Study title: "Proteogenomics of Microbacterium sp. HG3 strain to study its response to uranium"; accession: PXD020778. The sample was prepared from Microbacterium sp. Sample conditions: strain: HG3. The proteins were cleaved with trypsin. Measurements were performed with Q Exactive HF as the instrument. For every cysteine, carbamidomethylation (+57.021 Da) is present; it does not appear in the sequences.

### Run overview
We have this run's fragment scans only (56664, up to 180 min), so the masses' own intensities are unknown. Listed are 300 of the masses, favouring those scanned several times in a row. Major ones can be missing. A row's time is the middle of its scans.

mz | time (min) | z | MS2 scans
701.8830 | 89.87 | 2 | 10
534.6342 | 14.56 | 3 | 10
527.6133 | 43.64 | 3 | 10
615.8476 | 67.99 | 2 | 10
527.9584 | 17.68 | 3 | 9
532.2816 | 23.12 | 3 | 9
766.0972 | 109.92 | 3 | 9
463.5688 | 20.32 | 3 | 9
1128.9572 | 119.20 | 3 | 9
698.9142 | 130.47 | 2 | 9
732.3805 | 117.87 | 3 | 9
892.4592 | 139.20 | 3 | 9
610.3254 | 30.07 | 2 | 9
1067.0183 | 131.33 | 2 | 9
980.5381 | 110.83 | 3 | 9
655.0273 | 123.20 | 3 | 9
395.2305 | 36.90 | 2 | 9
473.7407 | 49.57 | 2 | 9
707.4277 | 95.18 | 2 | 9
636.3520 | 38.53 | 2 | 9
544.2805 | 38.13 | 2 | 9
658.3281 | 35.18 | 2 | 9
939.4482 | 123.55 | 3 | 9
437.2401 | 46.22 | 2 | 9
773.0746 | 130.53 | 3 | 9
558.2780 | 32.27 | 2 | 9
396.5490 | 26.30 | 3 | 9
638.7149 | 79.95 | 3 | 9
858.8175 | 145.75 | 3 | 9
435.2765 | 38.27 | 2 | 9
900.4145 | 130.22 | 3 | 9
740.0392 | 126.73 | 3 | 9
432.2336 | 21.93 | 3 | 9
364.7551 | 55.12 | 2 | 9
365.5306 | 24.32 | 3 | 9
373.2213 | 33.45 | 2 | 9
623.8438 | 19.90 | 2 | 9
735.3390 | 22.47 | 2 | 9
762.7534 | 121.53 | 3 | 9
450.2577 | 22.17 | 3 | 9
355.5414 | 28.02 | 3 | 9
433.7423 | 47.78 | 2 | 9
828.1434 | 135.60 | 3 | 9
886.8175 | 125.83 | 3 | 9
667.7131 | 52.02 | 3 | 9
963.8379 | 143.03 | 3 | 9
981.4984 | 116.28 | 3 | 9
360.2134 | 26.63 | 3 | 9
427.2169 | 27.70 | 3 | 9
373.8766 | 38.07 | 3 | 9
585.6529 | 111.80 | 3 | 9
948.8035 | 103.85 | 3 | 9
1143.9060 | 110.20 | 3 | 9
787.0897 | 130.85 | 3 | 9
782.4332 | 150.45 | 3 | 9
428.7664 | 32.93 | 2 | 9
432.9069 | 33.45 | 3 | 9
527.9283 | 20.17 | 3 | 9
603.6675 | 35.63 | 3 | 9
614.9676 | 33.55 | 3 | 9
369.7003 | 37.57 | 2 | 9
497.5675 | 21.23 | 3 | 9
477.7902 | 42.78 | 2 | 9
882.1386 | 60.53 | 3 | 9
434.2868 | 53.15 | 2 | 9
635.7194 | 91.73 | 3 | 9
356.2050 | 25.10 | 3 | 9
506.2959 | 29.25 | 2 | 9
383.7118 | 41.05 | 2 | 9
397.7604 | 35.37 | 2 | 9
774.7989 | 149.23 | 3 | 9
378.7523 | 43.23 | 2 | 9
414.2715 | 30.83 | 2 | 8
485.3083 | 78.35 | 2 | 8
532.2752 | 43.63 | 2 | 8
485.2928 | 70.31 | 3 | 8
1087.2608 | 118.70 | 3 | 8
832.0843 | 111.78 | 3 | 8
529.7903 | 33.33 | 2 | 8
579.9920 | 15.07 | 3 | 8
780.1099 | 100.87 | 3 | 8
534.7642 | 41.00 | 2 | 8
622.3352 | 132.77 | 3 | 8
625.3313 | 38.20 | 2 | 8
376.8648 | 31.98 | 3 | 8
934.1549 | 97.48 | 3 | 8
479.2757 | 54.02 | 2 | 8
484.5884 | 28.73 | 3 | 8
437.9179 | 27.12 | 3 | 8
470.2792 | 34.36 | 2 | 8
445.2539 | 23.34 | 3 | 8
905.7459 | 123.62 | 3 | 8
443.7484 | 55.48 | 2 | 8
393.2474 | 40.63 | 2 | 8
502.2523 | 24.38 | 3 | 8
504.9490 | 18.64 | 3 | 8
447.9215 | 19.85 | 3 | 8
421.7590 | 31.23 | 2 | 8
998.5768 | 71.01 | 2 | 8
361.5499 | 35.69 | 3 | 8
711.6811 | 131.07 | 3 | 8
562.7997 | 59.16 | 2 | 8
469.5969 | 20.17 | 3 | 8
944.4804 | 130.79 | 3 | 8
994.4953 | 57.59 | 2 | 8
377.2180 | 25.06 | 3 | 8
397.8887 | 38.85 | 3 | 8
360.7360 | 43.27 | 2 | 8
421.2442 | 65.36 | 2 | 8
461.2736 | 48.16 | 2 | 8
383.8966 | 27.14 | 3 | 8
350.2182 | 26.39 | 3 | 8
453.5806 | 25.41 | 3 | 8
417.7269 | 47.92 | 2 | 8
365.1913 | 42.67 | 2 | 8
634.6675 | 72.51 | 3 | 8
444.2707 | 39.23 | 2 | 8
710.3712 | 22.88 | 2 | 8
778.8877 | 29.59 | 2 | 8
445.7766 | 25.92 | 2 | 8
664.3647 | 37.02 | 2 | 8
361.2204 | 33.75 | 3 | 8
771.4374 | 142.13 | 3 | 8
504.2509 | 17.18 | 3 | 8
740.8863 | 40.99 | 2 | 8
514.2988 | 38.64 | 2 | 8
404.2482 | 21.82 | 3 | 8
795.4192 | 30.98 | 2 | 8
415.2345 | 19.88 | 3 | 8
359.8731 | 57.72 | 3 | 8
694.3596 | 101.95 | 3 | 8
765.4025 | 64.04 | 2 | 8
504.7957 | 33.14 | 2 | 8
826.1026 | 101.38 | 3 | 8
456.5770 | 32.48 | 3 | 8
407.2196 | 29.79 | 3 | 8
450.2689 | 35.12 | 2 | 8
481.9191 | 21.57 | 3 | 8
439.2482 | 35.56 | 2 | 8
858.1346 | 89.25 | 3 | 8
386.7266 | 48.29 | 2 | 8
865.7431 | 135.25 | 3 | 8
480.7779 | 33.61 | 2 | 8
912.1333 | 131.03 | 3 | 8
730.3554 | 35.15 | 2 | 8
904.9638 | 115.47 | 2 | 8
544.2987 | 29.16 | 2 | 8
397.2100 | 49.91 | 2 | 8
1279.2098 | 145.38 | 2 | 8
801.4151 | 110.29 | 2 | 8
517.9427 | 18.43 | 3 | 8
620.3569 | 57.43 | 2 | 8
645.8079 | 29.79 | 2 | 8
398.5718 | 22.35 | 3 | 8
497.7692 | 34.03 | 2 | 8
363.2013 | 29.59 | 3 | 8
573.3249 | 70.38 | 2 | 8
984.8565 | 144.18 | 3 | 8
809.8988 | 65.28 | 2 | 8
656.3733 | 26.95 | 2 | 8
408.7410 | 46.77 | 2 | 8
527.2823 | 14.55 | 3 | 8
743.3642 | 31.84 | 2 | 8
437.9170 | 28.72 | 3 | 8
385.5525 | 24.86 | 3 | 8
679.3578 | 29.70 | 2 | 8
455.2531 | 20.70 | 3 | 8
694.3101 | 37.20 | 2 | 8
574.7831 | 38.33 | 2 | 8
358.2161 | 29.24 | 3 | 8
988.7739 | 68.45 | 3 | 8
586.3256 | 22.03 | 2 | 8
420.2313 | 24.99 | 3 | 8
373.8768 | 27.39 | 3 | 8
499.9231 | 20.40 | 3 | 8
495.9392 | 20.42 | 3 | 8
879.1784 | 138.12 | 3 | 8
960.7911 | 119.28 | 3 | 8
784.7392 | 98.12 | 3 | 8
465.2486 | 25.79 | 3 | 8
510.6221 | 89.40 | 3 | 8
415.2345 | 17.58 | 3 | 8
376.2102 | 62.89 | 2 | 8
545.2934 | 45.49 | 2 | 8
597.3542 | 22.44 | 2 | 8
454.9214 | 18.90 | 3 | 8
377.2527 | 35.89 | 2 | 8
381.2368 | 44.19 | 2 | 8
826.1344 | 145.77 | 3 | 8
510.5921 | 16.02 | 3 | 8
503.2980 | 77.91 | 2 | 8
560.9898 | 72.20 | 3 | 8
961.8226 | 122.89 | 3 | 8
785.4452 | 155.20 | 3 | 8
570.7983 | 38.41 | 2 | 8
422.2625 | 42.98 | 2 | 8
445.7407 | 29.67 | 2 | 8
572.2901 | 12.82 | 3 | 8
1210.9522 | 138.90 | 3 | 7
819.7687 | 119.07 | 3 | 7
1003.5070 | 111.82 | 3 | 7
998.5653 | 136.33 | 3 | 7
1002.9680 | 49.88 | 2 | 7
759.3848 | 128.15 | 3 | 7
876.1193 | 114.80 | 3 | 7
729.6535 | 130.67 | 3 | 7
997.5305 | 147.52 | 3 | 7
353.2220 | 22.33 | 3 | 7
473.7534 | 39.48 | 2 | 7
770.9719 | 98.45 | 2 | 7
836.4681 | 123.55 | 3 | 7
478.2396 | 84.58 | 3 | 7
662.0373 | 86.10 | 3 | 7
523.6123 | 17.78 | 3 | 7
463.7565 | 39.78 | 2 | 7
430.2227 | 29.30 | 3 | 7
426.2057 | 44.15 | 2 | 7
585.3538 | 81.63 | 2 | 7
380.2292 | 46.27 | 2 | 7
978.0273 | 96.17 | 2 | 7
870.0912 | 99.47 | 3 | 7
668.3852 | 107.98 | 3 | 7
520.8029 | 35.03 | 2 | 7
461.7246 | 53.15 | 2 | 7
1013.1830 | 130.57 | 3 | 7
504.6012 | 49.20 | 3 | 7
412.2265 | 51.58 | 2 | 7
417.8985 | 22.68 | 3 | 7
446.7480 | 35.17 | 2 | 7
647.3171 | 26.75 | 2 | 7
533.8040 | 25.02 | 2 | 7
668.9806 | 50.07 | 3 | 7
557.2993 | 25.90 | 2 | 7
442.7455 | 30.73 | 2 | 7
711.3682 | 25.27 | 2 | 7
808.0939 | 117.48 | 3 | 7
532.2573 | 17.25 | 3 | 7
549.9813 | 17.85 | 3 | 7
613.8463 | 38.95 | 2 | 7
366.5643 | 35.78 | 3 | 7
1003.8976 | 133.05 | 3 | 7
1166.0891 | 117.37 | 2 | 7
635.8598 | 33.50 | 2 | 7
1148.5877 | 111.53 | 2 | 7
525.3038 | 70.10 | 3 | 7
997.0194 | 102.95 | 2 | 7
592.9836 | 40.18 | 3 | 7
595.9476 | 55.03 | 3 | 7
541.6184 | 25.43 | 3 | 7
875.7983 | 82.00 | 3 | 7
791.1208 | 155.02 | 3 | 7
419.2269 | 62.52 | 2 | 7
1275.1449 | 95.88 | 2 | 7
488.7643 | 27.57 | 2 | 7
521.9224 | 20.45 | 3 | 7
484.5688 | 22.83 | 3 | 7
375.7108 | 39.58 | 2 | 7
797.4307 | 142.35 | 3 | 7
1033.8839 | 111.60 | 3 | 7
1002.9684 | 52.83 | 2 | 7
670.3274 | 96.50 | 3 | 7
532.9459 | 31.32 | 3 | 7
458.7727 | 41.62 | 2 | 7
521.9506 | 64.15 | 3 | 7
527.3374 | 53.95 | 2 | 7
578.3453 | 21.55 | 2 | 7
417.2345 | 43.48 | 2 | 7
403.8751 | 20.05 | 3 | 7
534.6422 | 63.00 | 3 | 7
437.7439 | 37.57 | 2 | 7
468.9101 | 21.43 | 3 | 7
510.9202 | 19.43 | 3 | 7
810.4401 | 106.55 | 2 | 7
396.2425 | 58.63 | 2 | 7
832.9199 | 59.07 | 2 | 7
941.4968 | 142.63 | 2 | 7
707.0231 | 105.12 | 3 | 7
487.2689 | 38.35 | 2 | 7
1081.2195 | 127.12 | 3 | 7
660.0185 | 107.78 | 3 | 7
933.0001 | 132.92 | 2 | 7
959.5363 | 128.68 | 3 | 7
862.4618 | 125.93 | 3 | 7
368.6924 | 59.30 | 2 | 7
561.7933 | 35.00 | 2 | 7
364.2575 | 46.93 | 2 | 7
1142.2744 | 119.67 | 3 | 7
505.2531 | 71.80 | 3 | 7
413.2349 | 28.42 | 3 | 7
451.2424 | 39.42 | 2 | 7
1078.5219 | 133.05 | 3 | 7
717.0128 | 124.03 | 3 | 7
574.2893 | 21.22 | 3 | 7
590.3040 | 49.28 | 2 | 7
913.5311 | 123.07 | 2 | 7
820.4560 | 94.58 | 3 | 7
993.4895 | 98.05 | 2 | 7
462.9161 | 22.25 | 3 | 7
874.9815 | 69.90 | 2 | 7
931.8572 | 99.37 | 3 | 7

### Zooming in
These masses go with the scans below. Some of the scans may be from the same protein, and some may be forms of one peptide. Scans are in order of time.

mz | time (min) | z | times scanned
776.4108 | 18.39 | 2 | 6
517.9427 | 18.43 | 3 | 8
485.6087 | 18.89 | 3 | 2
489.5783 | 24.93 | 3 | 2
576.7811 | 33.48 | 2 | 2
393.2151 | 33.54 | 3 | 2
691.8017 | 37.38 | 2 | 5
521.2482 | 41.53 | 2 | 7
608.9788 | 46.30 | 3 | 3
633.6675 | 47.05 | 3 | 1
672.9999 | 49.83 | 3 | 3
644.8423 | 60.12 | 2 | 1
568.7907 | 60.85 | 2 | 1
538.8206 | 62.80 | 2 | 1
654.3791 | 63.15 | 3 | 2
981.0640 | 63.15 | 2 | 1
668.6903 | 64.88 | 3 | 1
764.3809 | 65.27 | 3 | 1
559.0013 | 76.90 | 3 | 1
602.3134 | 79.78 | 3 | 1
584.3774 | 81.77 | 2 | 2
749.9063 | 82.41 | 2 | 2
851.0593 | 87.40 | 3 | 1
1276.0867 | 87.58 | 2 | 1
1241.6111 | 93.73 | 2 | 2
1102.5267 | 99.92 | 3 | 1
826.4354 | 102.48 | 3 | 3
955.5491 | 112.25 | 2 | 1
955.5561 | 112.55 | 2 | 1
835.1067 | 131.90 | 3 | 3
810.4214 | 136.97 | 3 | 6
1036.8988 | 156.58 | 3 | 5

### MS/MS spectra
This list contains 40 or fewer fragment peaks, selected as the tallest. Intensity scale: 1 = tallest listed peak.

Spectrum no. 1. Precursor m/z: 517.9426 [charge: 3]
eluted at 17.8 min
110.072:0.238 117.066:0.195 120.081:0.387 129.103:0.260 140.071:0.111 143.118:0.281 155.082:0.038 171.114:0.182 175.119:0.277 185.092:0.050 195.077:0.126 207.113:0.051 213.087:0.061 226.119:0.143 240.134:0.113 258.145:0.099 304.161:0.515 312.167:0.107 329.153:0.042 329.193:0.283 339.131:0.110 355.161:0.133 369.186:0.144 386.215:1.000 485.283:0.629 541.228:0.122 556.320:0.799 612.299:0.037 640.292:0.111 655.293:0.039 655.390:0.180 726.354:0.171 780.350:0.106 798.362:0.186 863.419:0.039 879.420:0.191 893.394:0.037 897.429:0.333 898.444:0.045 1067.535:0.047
Match: EKPQEGEVVAVGPGR
Assignment confidence: high, 99%
From: Co-chaperone GroES (groES, A0ACD4B8W6, Microbacterium maritypicum)
Annotated peaks: int(VA-CO) (143.118), int(GP) (155.082), int(VA) (171.114), y1 (175.119), int(PQ) (226.119), b2-H2O (240.134), b2 (258.145), y3-NH3 (312.167), y3 (329.193), int(PQE) (355.161), y4-NH3 (369.186), y4 (386.215), y5 (485.283), int(PQEGE) (541.228), y6 (556.320), b5 (612.299), int(PQEGEV) (640.292), y7 (655.390), b7-H2O (780.350), b7 (798.362), b8-H2O (879.420), b8 (897.429), b10 (1067.535)

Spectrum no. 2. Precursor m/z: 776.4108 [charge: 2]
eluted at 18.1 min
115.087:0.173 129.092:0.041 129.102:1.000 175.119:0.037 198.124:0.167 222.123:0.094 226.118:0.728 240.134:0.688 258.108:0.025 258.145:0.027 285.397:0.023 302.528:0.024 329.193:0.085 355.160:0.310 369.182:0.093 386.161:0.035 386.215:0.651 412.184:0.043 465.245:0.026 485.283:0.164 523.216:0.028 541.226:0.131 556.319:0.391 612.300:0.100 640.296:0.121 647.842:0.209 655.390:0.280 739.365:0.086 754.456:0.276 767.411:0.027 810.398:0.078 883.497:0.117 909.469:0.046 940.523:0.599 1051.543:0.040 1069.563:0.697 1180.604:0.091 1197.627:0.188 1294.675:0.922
The same neutral mass as scan 1, at another charge and at about the same time. Recurring here: scan 1's b2, b5, y1, y3, y4, y5, y6 and y7.
Match: EKPQEGEVVAVGPGR
Assignment confidence: high, 99%
From: Co-chaperone GroES (groES, A0ACD4B8W6, Microbacterium maritypicum)
Annotated peaks: y1 (175.119), int(PQ-CO) (198.124), int(PQ) (226.118), b2-H2O (240.134), int(QE) (258.108), b2 (258.145), y3 (329.193), int(PQE) (355.160), y4 (386.215), int(PQEG) (412.184), b4-H2O (465.245), y5 (485.283), int(PQEGE) (541.226), y6 (556.319), b5 (612.300), int(PQEGEV) (640.296), y13²⁺ (647.842), y7 (655.390), y8 (754.456), parent-H2O²⁺ (767.411), y9 (883.497), y10 (940.523), y11 (1069.563), y12-NH3 (1180.604), y12 (1197.627), y13 (1294.675)

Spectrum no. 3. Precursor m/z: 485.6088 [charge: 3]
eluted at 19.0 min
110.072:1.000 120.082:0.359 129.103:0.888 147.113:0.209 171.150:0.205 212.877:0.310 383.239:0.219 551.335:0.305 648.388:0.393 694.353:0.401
Match: HLVEASGLPPAHVK
Assignment confidence: fairly high, 90%
Annotated peaks: H immonium (110.072), y1-H2O (129.103), y1 (147.113), y3 (383.239), y5 (551.335), y6 (648.388), b7 (694.353)

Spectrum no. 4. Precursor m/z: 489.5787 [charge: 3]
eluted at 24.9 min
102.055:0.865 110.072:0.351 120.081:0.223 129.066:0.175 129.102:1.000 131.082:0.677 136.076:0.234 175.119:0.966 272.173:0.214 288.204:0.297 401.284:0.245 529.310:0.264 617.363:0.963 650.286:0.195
Match: AGHGPTEAESELIR
Assignment confidence: fairly high, 90%
Annotated peaks: E immonium (102.055), H immonium (110.072), b2 (129.066), y1 (175.119), y2 (288.204), y3 (401.284), y5 (617.363), b7 (650.286)

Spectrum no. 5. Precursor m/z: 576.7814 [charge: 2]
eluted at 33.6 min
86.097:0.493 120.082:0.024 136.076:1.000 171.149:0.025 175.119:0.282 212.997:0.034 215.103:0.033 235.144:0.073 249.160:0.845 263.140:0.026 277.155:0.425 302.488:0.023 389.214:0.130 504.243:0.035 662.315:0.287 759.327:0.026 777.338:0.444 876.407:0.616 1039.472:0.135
Match: LYVDSADVDR
Assignment confidence: high, 99%
From: Transaldolase (F6W70_01525, A0AAD3X2Z6, Microbacterium maritypicum)
Annotated peaks: L/I immonium (86.097), Y immonium (136.076), y1 (175.119), int(VD) (215.103), int(YV-CO) (235.144), a2 (249.160), int(YV) (263.140), b2 (277.155), y3 (389.214), y4 (504.243), y6 (662.315), y7-H2O (759.327), y7 (777.338), y8 (876.407), y9 (1039.472)

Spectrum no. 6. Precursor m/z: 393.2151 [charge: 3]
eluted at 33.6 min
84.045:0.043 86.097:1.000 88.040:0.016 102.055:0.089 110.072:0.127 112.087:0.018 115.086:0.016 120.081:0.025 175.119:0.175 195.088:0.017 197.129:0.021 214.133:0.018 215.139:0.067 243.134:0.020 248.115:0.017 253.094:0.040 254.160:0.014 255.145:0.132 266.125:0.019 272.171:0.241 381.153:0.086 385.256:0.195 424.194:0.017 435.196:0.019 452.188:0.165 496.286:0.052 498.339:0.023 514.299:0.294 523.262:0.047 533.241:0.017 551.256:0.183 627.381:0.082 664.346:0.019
Match: GAHDAVIEIPR
Assignment confidence: high, 99%
From: Inorganic diphosphatase (NMQ05_02830, A0ACD4B822, Microbacterium maritypicum)
Annotated peaks: E-H2O immonium (84.045), L/I immonium (86.097), D immonium (88.040), E immonium (102.055), H immonium (110.072), R-NH3 immonium (112.087), y1 (175.119), int(IE-CO) (215.139), int(IE) (243.134), b3-H2O (248.115), int(HD) (253.094), y2-H2O (254.160), y2-NH3 (255.145), b3 (266.125), y2 (272.171), b4 (381.153), y3 (385.256), a5 (424.194), b5 (452.188), y4-H2O (496.286), y4 (514.299), a6 (523.262), b6-H2O (533.241), b6 (551.256), y5 (627.381), b7 (664.346)

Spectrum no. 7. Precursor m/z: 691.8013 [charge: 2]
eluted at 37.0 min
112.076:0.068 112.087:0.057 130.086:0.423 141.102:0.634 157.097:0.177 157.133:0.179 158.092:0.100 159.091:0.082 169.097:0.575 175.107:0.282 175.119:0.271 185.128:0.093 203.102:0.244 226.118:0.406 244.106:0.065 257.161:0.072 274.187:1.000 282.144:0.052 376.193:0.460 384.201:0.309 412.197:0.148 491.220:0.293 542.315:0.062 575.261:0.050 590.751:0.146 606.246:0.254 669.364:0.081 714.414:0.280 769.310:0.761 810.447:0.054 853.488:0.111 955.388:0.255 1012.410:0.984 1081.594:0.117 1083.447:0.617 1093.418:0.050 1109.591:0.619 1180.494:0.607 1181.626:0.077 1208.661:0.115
Match: TTPAGWYDDGSGR
Assignment confidence: high, 99%
From: DUF2510 domain-containing protein (NMQ05_06520, A0ACD4B9Q2, Microbacterium maritypicum)
Annotated peaks: R-NH3 immonium (112.087), int(PA-CO) (141.102), y1-NH3 (158.092), W immonium (159.091), int(PA) (169.097), a2 (175.107), y1 (175.119), b2 (203.102), int(PAG) (226.118), int(GW) (244.106), b3-H2O (282.144), y4 (376.193), int(PAGW) (412.197), y5 (491.220), int(PAGWY) (575.261), y11²⁺ (590.751), y6 (606.246), y7 (769.310), y8 (955.388), y9 (1012.410), y10 (1083.447), y11 (1180.494)
Likely interfering peptide: ALDNVRPTLEVR (2+), giving b2 (185.128), y2 (274.187), b6 (669.364), y6 (714.414), b10 (1109.591), b11 (1208.661)

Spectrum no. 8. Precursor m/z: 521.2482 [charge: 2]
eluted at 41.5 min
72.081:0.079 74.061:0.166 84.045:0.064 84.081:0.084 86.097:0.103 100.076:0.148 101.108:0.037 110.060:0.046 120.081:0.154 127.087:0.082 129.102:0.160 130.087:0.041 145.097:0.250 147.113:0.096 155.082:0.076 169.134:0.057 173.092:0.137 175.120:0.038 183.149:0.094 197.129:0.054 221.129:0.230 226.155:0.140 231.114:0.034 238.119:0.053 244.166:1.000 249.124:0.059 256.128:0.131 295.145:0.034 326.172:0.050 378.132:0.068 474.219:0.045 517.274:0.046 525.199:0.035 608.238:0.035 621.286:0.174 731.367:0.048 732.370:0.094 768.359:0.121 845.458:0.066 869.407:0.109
Match: ATTFFDDPK
Assignment confidence: high, 99%
Annotated peaks: T immonium (74.061), K-NH3 immonium (84.081), K immonium (101.108), F immonium (120.081), y1-H2O (129.102), y1-NH3 (130.087), a2 (145.097), y1 (147.113), b2-H2O (155.082), b2 (173.092), int(TF-CO) (221.129), y2-H2O (226.155), int(TF-H2O) (231.114), y2 (244.166), int(TF) (249.124), b3-H2O (256.128), int(FF) (295.145), int(FDD) (378.132), y4 (474.219), int(FFDD) (525.199), y5 (621.286), y6 (768.359), y7 (869.407)

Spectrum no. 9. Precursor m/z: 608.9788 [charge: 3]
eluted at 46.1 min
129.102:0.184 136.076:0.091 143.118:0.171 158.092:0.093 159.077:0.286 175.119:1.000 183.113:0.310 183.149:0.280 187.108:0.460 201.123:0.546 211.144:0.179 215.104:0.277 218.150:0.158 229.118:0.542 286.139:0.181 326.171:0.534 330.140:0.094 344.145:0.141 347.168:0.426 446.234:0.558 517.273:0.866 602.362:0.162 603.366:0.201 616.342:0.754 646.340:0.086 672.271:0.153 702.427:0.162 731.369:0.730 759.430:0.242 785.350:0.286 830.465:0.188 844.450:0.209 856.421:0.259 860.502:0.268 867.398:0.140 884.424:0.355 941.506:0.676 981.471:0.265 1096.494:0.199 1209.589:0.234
Match: IDDNGNRVPLDVAVGDR
Assignment confidence: medium, 75%
Also possible: IDDNGNRVPIDVAVGDR [very low, 25%]
Leucine and isoleucine cannot be told apart here.
From: Co-chaperone GroES (groES, A0ACD4B8W6, Microbacterium maritypicum)
Annotated peaks (best match): y1-NH3 (158.092), y1 (175.119), int(PL-CO) (183.149), int(DV-CO) (187.108), a2 (201.123), int(PL) (211.144), int(DV) (215.104), b2 (229.118), int(DVA) (286.139), int(PLD) (326.171), y3-NH3 (330.140), b3 (344.145), y3 (347.168), y4 (446.234), y5 (517.273), y6 (616.342), y7 (731.369), b7 (785.350), y8 (844.450), y16²⁺ (856.421), b8-NH3 (867.398), b8 (884.424), y9 (941.506), b9 (981.471), b11 (1209.589)

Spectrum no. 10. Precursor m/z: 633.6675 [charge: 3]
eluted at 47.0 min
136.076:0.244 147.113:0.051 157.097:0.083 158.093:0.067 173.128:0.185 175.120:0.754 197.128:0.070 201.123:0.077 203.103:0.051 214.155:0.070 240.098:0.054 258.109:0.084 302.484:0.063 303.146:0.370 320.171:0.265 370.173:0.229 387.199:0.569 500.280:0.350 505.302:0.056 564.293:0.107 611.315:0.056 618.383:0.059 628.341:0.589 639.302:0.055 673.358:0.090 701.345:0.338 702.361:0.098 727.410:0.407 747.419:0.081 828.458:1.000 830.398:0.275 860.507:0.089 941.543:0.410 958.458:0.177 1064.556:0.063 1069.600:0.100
Match: YRPFHEQITVQLPDR
Assignment confidence: high, 99%
Annotated peaks: Y immonium (136.076), y1-NH3 (158.093), int(TV-CO) (173.128), y1 (175.120), int(TV) (201.123), int(EQ-H2O) (240.098), int(EQ) (258.109), b2-NH3 (303.146), b2 (320.171), y3-NH3 (370.173), y3 (387.199), y4 (500.280), b4 (564.293), y5-NH3 (611.315), y5 (628.341), a5 (673.358), b5 (701.345), y6 (727.410), y7 (828.458), b6 (830.398), y8 (941.543), b7 (958.458), y9 (1069.600)

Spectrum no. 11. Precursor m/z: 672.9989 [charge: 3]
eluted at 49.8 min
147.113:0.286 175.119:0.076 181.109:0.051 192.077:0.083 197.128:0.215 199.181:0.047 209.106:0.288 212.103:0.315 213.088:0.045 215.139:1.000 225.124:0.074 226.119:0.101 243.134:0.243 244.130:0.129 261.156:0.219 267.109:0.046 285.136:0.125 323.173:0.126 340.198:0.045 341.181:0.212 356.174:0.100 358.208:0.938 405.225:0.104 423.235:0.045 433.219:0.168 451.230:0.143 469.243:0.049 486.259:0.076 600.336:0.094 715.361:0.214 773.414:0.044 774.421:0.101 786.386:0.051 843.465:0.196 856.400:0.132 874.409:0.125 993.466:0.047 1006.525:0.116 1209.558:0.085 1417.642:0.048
Match: EIAHFFEHYKDLEPNK
Assignment confidence: high, 99%
From: Inorganic diphosphatase (NMQ05_02830, A0ACD4B822, Microbacterium maritypicum)
Annotated peaks: y1 (147.113), int(AH-CO) (181.109), int(AH) (209.106), int(PN) (212.103), a2 (215.139), b2-H2O (225.124), b4²⁺ (226.119), b2 (243.134), y4²⁺ (244.130), y2 (261.156), int(EH) (267.109), int(HF) (285.136), y3-H2O (340.198), y3-NH3 (341.181), int(AHF) (356.174), y3 (358.208), a4 (423.235), b4-H2O (433.219), b4 (451.230), y4-H2O (469.243), int(KDLE) (486.259), y5 (600.336), y6 (715.361), y7 (843.465), b7-H2O (856.400), b7 (874.409), b8-H2O (993.466), y8 (1006.525), b11 (1417.642)

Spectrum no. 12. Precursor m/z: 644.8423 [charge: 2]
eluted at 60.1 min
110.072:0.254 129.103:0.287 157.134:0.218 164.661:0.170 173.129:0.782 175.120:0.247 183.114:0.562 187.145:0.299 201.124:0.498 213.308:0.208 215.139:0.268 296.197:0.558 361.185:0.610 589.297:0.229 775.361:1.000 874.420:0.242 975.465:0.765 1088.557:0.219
Match: VTLTVADLDGER
Assignment confidence: high, 99%
Annotated peaks: a2 (173.129), y1 (175.120), b2-H2O (183.114), int(TL-CO) (187.145), b2 (201.124), int(TL) (215.139), b3-H2O (296.197), y3 (361.185), y5 (589.297), y7 (775.361), y8 (874.420), y9 (975.465), y10 (1088.557)

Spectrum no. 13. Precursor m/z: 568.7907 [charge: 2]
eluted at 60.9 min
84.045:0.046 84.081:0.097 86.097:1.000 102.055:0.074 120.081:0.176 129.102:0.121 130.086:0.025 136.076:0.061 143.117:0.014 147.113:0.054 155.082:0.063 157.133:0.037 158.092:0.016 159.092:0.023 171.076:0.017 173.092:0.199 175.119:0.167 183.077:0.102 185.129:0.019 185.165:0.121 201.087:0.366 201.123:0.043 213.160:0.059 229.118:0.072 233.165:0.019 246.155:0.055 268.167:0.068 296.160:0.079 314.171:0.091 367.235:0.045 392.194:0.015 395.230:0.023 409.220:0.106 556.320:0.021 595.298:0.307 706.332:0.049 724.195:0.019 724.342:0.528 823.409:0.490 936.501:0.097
Match: EAIVEWYAR
Assignment confidence: high, 99%
Annotated peaks: E-H2O immonium (84.045), L/I immonium (86.097), a1 (102.055), Y immonium (136.076), int(AI-CO) (157.133), y1-NH3 (158.092), W immonium (159.092), a2 (173.092), y1 (175.119), b2-H2O (183.077), int(AI) (185.129), int(IV-CO) (185.165), b2 (201.087), int(VE-CO) (201.123), int(IV) (213.160), int(VE) (229.118), y2 (246.155), b3-H2O (296.160), b3 (314.171), y3-NH3 (392.194), b4-H2O (395.230), y3 (409.220), y4 (595.298), y5-H2O (706.332), y5 (724.342), y6 (823.409), y7 (936.501)

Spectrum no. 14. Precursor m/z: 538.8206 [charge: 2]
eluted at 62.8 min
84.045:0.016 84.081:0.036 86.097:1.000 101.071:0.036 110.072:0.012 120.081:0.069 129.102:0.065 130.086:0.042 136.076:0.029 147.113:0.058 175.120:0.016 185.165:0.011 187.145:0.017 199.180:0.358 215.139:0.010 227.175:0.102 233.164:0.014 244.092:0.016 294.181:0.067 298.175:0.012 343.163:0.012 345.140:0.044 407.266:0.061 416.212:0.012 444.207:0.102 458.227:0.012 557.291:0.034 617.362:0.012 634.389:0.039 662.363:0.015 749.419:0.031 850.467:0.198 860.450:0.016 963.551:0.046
Match: ILTDQVIFK
Assignment confidence: high, 99%
Annotated peaks: Q-NH3 immonium (84.045), K-NH3 immonium (84.081), L/I immonium (86.097), Q immonium (101.071), F immonium (120.081), y1-H2O (129.102), y1-NH3 (130.086), y1 (147.113), int(LT-CO) (187.145), a2 (199.180), int(LT) (215.139), b2 (227.175), int(DQ) (244.092), y2 (294.181), int(DQV) (343.163), int(TDQ) (345.140), y3 (407.266), int(TDQV) (444.207), int(LTDQ) (458.227), y5-NH3 (617.362), y5 (634.389), y6 (749.419), y7 (850.467), y8 (963.551)

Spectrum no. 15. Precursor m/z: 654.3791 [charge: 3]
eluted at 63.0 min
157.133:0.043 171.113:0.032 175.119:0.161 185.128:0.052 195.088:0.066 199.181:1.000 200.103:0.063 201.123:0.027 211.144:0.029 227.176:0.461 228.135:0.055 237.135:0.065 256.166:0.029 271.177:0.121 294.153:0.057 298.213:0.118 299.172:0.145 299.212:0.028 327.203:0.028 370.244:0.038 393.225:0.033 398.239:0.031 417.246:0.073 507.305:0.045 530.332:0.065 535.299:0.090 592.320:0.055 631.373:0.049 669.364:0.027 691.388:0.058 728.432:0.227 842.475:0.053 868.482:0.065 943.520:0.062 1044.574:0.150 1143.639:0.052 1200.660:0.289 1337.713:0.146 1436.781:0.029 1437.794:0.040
Match: LLAAGVVHGVTTNPTILER
Assignment confidence: high, 99%
From: Transaldolase (F6W70_01525, A0AAD3X2Z6, Microbacterium maritypicum)
Annotated peaks: int(LA-CO) (157.133), y1 (175.119), int(LA) (185.128), int(HG) (195.088), a2 (199.181), int(AAG) (200.103), int(VT) (201.123), b2 (227.176), int(AGV) (228.135), int(VH) (237.135), int(LAA) (256.166), b3 (298.213), int(AAGV) (299.172), int(AGVV) (327.203), int(GVVH) (393.225), y3 (417.246), y4 (530.332), y11-NH3²⁺ (592.320), y5 (631.373), y12²⁺ (669.364), y6 (728.432), y7 (842.475), y8 (943.520), y9 (1044.574), y10 (1143.639), y11 (1200.660), y12 (1337.713), y13 (1436.781), y13 isotope (1437.794)

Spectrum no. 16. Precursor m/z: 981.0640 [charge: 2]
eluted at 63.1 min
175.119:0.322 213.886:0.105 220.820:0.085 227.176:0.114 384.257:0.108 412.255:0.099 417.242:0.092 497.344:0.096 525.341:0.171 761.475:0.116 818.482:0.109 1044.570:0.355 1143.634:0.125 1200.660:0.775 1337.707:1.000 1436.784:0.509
Same neutral mass as scan 15, at another charge and at about the same time. The peaks in common include that scan's b2, y1, y3, y9, y10, y11, y12 and y13.
Match: LLAAGVVHGVTTNPTILER
Assignment confidence: fairly high, 90%
From: Transaldolase (F6W70_01525, A0AAD3X2Z6, Microbacterium maritypicum)
Annotated peaks: y1 (175.119), b2 (227.176), y3 (417.242), a6 (497.344), b6 (525.341), b8 (761.475), b9 (818.482), y9 (1044.570), y10 (1143.634), y11 (1200.660), y12 (1337.707), y13 (1436.784)

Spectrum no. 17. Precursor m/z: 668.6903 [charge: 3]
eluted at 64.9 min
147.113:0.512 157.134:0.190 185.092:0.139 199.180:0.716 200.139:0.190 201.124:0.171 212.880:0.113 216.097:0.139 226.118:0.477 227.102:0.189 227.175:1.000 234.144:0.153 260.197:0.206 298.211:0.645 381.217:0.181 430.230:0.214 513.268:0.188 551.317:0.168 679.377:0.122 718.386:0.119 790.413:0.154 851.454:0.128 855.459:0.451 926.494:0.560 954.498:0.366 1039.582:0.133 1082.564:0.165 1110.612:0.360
Match: AKSPEPQLAQFQQGLFSK
Assignment confidence: high, 99%
From: Molecular chaperone DnaJ (dnaJ, A0ACD4BAN5, Microbacterium maritypicum)
Annotated peaks: y1 (147.113), b2 (200.139), y2 (234.144), y3 (381.217), b5 (513.268), y5 (551.317), y6 (679.377), y7-NH3 (790.413), b8 (851.454), y8 (954.498), y9 (1082.564)

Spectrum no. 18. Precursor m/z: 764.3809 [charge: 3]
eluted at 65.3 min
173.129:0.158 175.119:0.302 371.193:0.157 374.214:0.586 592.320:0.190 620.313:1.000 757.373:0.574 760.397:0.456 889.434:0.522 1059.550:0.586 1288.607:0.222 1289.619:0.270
Match: RGGTTFHFVNDGIESALDQAR
Assignment confidence: fairly high, 90%
Annotated peaks: y1 (175.119), y3 (374.214), a6 (592.320), b6 (620.313), b7 (757.373), y7 (760.397), y8 (889.434), y10 (1059.550), y12 (1288.607), y12 isotope (1289.619)

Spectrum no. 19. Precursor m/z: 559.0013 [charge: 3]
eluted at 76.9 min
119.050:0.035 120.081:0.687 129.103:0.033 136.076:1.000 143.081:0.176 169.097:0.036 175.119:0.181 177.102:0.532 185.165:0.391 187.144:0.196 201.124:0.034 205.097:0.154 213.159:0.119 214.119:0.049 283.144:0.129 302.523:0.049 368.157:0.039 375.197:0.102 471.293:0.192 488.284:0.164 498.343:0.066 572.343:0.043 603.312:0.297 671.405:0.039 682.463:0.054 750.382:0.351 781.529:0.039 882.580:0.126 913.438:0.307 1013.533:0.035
Match: IVTIGGDHTVALPLLR
Assignment confidence: fairly high, 90%
From: Agmatinase (speB, A0ACD4B5B4, Microbacterium maritypicum)
Annotated peaks: y1 (175.119), a2 (185.165), b2 (213.159), y4 (498.343), y6 (682.463), y7 (781.529), y8 (882.580)
Likely interfering peptide: GFYFDLAER (2+), giving b2 (205.097), y3 (375.197), y4 (488.284), y5 (603.312), y6 (750.382), y7 (913.438)

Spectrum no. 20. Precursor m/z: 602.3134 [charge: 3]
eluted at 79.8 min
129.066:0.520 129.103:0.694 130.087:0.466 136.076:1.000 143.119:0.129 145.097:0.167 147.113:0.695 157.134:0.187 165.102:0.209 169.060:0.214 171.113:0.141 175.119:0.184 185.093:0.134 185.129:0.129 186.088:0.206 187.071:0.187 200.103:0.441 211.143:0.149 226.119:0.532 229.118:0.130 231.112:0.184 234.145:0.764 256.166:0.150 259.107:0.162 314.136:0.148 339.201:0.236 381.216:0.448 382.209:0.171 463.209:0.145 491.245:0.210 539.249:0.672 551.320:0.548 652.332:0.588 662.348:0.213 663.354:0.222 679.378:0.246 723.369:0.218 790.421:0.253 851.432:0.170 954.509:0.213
Compared with scan 17, the neutral mass is about 199.13 Da lighter. The peaks in common include that scan's y1, y2, y3, y5, y6 and y8. Moved by the same mass: that scan's b5 to 314.136 (b3 here), b8 to 652.332 (b6 here).
Match: SPEPQLAQFQQGLFSK
Assignment confidence: high, 99%
From: Molecular chaperone DnaJ (dnaJ, A0ACD4BAN5, Microbacterium maritypicum)
Annotated peaks: y1-H2O (129.103), y1-NH3 (130.087), int(GL-CO) (143.119), y1 (147.113), int(LA-CO) (157.134), int(GL) (171.113), b2 (185.093), int(LA) (185.129), int(QG) (186.088), int(AQ) (200.103), int(PQ) (226.119), y2 (234.145), b3 (314.136), int(PQL) (339.201), y3 (381.216), b5 (539.249), y5 (551.320), b6 (652.332), y6-NH3 (662.348), y6 (679.378), b7 (723.369), y7-NH3 (790.421), b8 (851.432), y8 (954.509)

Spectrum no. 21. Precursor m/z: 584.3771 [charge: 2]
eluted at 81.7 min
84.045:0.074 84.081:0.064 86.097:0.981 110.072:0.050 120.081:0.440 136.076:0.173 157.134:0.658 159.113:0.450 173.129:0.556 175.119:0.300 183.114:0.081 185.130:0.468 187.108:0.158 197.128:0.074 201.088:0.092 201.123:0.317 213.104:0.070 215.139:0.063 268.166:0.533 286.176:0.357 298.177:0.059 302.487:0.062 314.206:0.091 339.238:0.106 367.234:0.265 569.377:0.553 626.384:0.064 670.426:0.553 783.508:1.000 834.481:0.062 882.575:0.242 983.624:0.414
Match: ALTVLTPALLR
Assignment confidence: high, 99%
Annotated peaks: L/I immonium (86.097), a2 (157.134), int(TV-CO) (173.129), y1 (175.119), int(TV-H2O) (183.114), b2 (185.130), int(LT-H2O) (197.128), int(TV) (201.123), int(LT) (215.139), b3-H2O (268.166), b3 (286.176), int(LTV) (314.206), b4-H2O (367.234), y5 (569.377), y6 (670.426), y7 (783.508), y8 (882.575), y9 (983.624)

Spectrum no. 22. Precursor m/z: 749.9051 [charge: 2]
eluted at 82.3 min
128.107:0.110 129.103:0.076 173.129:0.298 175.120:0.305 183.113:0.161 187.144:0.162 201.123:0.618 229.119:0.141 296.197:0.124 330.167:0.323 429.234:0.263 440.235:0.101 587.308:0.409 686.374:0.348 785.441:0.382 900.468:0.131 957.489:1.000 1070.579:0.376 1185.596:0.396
Match: VTLDLGDVVFGAHR
Assignment confidence: high, 99%
From: Molecular chaperone DnaJ (dnaJ, A0ACD4BAN5, Microbacterium maritypicum)
Annotated peaks: a2 (173.129), y1 (175.120), b2-H2O (183.113), b2 (201.123), int(LD) (229.119), b3-H2O (296.197), int(TLD) (330.167), b4 (429.234), y4 (440.235), y5 (587.308), y6 (686.374), y7 (785.441), y8 (900.468), y9 (957.489), y10 (1070.579), y11 (1185.596)

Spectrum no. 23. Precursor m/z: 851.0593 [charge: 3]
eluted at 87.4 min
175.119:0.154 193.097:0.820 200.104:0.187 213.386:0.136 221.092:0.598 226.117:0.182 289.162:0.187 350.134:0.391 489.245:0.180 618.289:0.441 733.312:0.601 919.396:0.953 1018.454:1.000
Match: GYEVDSSVIDGPQSVVWDEAENR
Assignment confidence: fairly high, 90%
From: Ornithine carbamoyltransferase (argF, A0ACD4B9J5, Microbacterium maritypicum)
Annotated peaks: y1 (175.119), a2 (193.097), b2 (221.092), int(PQ) (226.117), y2 (289.162), b3 (350.134), y4 (489.245), y5 (618.289), y6 (733.312), y7 (919.396), y8 (1018.454)

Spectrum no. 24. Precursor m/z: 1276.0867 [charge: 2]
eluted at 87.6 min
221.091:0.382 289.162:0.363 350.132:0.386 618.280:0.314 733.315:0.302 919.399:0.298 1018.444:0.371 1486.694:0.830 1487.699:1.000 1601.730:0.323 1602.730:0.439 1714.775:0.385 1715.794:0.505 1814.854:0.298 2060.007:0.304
Same neutral mass as scan 23, at another charge and at about the same time. Shared peaks include scan 23's b2, b3, y2, y5, y6, y7 and y8.
Match: GYEVDSSVIDGPQSVVWDEAENR
Assignment confidence: fairly high, 90%
From: Ornithine carbamoyltransferase (argF, A0ACD4B9J5, Microbacterium maritypicum)
Annotated peaks: b2 (221.091), y2 (289.162), b3 (350.132), y5 (618.280), y6 (733.315), y7 (919.399), y8 (1018.444), y13 (1486.694), y13 isotope (1487.699), y14 (1601.730), y14 isotope (1602.730), y15 (1714.775)

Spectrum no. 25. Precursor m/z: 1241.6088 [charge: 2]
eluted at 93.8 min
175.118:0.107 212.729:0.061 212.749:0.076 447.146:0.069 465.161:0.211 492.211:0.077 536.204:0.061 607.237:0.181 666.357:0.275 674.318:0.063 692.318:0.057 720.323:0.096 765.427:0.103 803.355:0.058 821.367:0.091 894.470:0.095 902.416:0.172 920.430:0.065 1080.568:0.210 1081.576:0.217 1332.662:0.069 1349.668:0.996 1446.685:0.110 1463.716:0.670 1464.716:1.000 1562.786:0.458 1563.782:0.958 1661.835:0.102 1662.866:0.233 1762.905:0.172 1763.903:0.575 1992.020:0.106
Match: AAEGYDITVVNPGDSVEVGSFSLR
Assignment confidence: high, 99%
Annotated peaks: y1 (175.118), int(EGYD) (465.161), b5 (492.211), b6 (607.237), y6 (666.357), b7 (720.323), y7 (765.427), b8-H2O (803.355), b8 (821.367), y8 (894.470), b9-H2O (902.416), b9 (920.430), y10 (1080.568), y10 isotope (1081.576), y13-NH3 (1332.662), y13 (1349.668), y14-NH3 (1446.685), y14 (1463.716), y14 isotope (1464.716), y15 (1562.786), y16 (1661.835), y17 (1762.905)

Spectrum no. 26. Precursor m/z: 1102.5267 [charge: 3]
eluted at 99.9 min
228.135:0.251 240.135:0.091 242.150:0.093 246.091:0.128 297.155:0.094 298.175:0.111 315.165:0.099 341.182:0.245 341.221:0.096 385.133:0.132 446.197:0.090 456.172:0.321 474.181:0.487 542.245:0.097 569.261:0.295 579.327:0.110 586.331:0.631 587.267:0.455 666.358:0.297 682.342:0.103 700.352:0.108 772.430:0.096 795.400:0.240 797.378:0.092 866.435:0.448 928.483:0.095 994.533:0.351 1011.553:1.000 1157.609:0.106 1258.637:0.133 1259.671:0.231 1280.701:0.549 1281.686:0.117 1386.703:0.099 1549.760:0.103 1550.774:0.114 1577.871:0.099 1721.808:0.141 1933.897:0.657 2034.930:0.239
Match: DTEGALLNLMNVTPDGDYQTYKAESGAYIR
Assignment confidence: high, 99%
Annotated peaks: int(LN) (228.135), int(GAL) (242.150), int(MN) (246.091), int(NVT-H2O) (297.155), int(VTP) (298.175), int(NVT) (315.165), int(LLN) (341.221), b4-H2O (385.133), b5-H2O (456.172), b5 (474.181), b6-H2O (569.261), y5 (579.327), b6 (587.267), y6 (666.358), b7-H2O (682.342), b7 (700.352), y7 (795.400), b8-NH3 (797.378), y8 (866.435), y9 (994.533), y10 (1157.609), y11 (1258.637), y12 (1386.703), y13 (1549.760), y13 isotope (1550.774), y15 (1721.808), y17 (1933.897), y18 (2034.930)

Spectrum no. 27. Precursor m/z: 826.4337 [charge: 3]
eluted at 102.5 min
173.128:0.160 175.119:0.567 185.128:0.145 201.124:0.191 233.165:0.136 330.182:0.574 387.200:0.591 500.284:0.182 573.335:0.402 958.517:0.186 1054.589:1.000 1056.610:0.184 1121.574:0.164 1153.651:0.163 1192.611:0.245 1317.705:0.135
Match: LSFLGAGTYNHYVPAVVDEVIGR
Assignment confidence: low, 60%
From: Aminomethyl-transferring glycine dehydrogenase subunit GcvPA (gcvPA, A0AAJ5VBX0, Microbacterium maritypicum), if the peptide is right
Annotated peaks: a2 (173.128), y1 (175.119), b2 (201.124), b3-H2O (330.182), b5-H2O (500.284), y5 (573.335), y10 (1054.589), y11 (1153.651)

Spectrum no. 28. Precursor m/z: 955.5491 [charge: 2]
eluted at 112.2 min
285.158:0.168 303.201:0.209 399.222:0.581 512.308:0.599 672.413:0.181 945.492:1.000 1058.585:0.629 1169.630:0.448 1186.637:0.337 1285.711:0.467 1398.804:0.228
Match: LGIDLLVQLGSEGAIQGVK
Assignment confidence: fairly high, 90%
Annotated peaks: int(QGV) (285.158), y3 (303.201), b4 (399.222), b5 (512.308), y7 (672.413), y10 (945.492), y11 (1058.585), y12-NH3 (1169.630), y12 (1186.637), y13 (1285.711), y14 (1398.804)

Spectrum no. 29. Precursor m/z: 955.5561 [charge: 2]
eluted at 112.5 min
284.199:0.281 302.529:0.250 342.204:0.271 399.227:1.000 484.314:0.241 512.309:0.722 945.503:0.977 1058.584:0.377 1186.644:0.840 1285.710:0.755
The same precursor as scan 28 and at about the same time. Shared peaks include scan 28's b4, b5, y10, y11, y12 and y13.
Match: LGIDLLVQLGSEGAIQGVK
Assignment confidence: fairly high, 90%
Annotated peaks: b3 (284.199), int(IDL) (342.204), b4 (399.227), a5 (484.314), b5 (512.309), y10 (945.503), y11 (1058.584), y12 (1186.644), y13 (1285.710)

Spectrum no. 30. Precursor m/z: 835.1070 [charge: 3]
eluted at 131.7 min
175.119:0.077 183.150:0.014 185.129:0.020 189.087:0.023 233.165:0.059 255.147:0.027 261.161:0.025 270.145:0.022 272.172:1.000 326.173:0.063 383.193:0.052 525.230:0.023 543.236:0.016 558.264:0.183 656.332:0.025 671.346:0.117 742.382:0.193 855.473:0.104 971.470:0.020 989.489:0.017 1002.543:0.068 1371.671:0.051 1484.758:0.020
Match: unknown

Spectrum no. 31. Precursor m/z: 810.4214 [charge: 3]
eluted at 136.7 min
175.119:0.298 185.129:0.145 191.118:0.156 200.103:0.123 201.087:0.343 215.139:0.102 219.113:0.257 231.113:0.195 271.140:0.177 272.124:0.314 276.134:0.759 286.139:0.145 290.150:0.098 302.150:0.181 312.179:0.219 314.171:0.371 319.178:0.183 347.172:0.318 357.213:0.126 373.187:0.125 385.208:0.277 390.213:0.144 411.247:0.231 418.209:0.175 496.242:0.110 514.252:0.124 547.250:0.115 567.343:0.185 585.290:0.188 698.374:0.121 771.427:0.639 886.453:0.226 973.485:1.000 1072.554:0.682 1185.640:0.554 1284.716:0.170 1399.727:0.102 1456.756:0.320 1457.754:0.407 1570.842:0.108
Match: GAFAAELAELGDVLVSDGFGVVHR
Assignment confidence: high, 99%
Annotated peaks: y1 (175.119), int(LA) (185.129), int(AF-CO) (191.118), int(AE) (201.087), int(AF) (219.113), int(AAE) (272.124), b3 (276.134), int(LGD) (286.139), int(AFA) (290.150), y2 (312.179), int(AEL) (314.171), a4 (319.178), b4 (347.172), int(AAEL) (385.208), a5 (390.213), y3 (411.247), b5 (418.209), b6 (547.250), y7 (771.427), y8 (886.453), y10 (1072.554), y11 (1185.640), y12 (1284.716), y13 (1399.727)

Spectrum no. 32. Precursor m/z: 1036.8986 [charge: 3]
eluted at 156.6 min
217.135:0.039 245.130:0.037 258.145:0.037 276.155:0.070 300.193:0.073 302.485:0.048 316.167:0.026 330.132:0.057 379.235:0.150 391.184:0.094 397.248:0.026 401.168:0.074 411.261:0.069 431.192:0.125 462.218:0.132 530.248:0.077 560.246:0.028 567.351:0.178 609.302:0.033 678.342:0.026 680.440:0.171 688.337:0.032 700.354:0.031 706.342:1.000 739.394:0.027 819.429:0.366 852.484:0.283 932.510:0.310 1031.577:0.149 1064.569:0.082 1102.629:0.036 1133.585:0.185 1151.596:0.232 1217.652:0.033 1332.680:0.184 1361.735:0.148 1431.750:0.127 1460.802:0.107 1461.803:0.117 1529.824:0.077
Match: not identified

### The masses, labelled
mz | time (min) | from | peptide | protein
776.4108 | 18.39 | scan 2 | EKPQEGEVVAVGPGR | groES
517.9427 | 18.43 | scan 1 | EKPQEGEVVAVGPGR | groES
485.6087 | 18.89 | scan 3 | HLVEASGLPPAHVK | -
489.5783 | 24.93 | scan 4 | AGHGPTEAESELIR | -
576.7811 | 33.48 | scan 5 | LYVDSADVDR | Transaldolase (A0AAD3X2Z6)
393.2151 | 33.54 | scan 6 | GAHDAVIEIPR | Inorganic diphosphatase (A0ACD4B822)
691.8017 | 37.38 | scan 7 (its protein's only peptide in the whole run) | TTPAGWYDDGSGR | DUF2510 domain-containing protein (A0ACD4B9Q2) (rests on one peptide)
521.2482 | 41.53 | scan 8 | ATTFFDDPK | -
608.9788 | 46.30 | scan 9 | IDDNGNRVPLDVAVGDR (I or L uncertain) | groES
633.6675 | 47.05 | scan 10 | YRPFHEQITVQLPDR | -
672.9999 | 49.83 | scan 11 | EIAHFFEHYKDLEPNK | Inorganic diphosphatase (A0ACD4B822)
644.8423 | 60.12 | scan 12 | VTLTVADLDGER | -
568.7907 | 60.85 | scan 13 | EAIVEWYAR | -
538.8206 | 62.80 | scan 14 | ILTDQVIFK | -
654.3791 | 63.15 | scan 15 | LLAAGVVHGVTTNPTILER | Transaldolase (A0AAD3X2Z6)
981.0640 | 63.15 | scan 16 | LLAAGVVHGVTTNPTILER | Transaldolase (A0AAD3X2Z6)
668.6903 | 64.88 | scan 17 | AKSPEPQLAQFQQGLFSK | dnaJ
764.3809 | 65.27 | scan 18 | RGGTTFHFVNDGIESALDQAR | -
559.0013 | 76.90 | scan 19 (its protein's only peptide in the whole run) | IVTIGGDHTVALPLLR | speB (rests on one peptide)
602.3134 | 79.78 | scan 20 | SPEPQLAQFQQGLFSK | dnaJ
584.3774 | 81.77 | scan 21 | ALTVLTPALLR | -
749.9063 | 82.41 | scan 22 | VTLDLGDVVFGAHR | dnaJ
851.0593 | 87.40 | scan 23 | GYEVDSSVIDGPQSVVWDEAENR | argF
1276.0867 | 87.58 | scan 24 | GYEVDSSVIDGPQSVVWDEAENR | argF
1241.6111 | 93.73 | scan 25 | AAEGYDITVVNPGDSVEVGSFSLR | -
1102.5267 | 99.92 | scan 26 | DTEGALLNLMNVTPDGDYQTYKAESGAYIR | -
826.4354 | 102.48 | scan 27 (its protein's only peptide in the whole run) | LSFLGAGTYNHYVPAVVDEVIGR (uncertain) | gcvPA, if the peptide is right (rests on one peptide)
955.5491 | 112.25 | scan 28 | LGIDLLVQLGSEGAIQGVK | -
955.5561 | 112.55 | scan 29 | LGIDLLVQLGSEGAIQGVK | -
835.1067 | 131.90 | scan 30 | unknown | -
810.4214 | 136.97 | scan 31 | GAFAAELAELGDVLVSDGFGVVHR | -
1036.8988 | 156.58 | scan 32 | unknown | -

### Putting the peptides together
- Scans 1, 2 and 9: 2 peptides of Co-chaperone GroES (groES, A0ACD4B8W6, Microbacterium maritypicum). These scans cover residues 35-66 of its 98 residues.
- Scans 5, 15 and 16: 2 peptides of Transaldolase (F6W70_01525, A0AAD3X2Z6, Microbacterium maritypicum). These scans cover residues 8-17 and 21-39 of its 220 residues.
- Scans 6 and 11: 2 peptides of Inorganic diphosphatase (NMQ05_02830, A0ACD4B822, Microbacterium maritypicum). These scans cover residues 2-12 and 119-134 of its 163 residues.
- Scans 17, 20 and 22: 3 peptides of Molecular chaperone DnaJ (dnaJ, A0ACD4BAN5, Microbacterium maritypicum). These scans cover residues 115-128 and 346-363 of its 371 residues.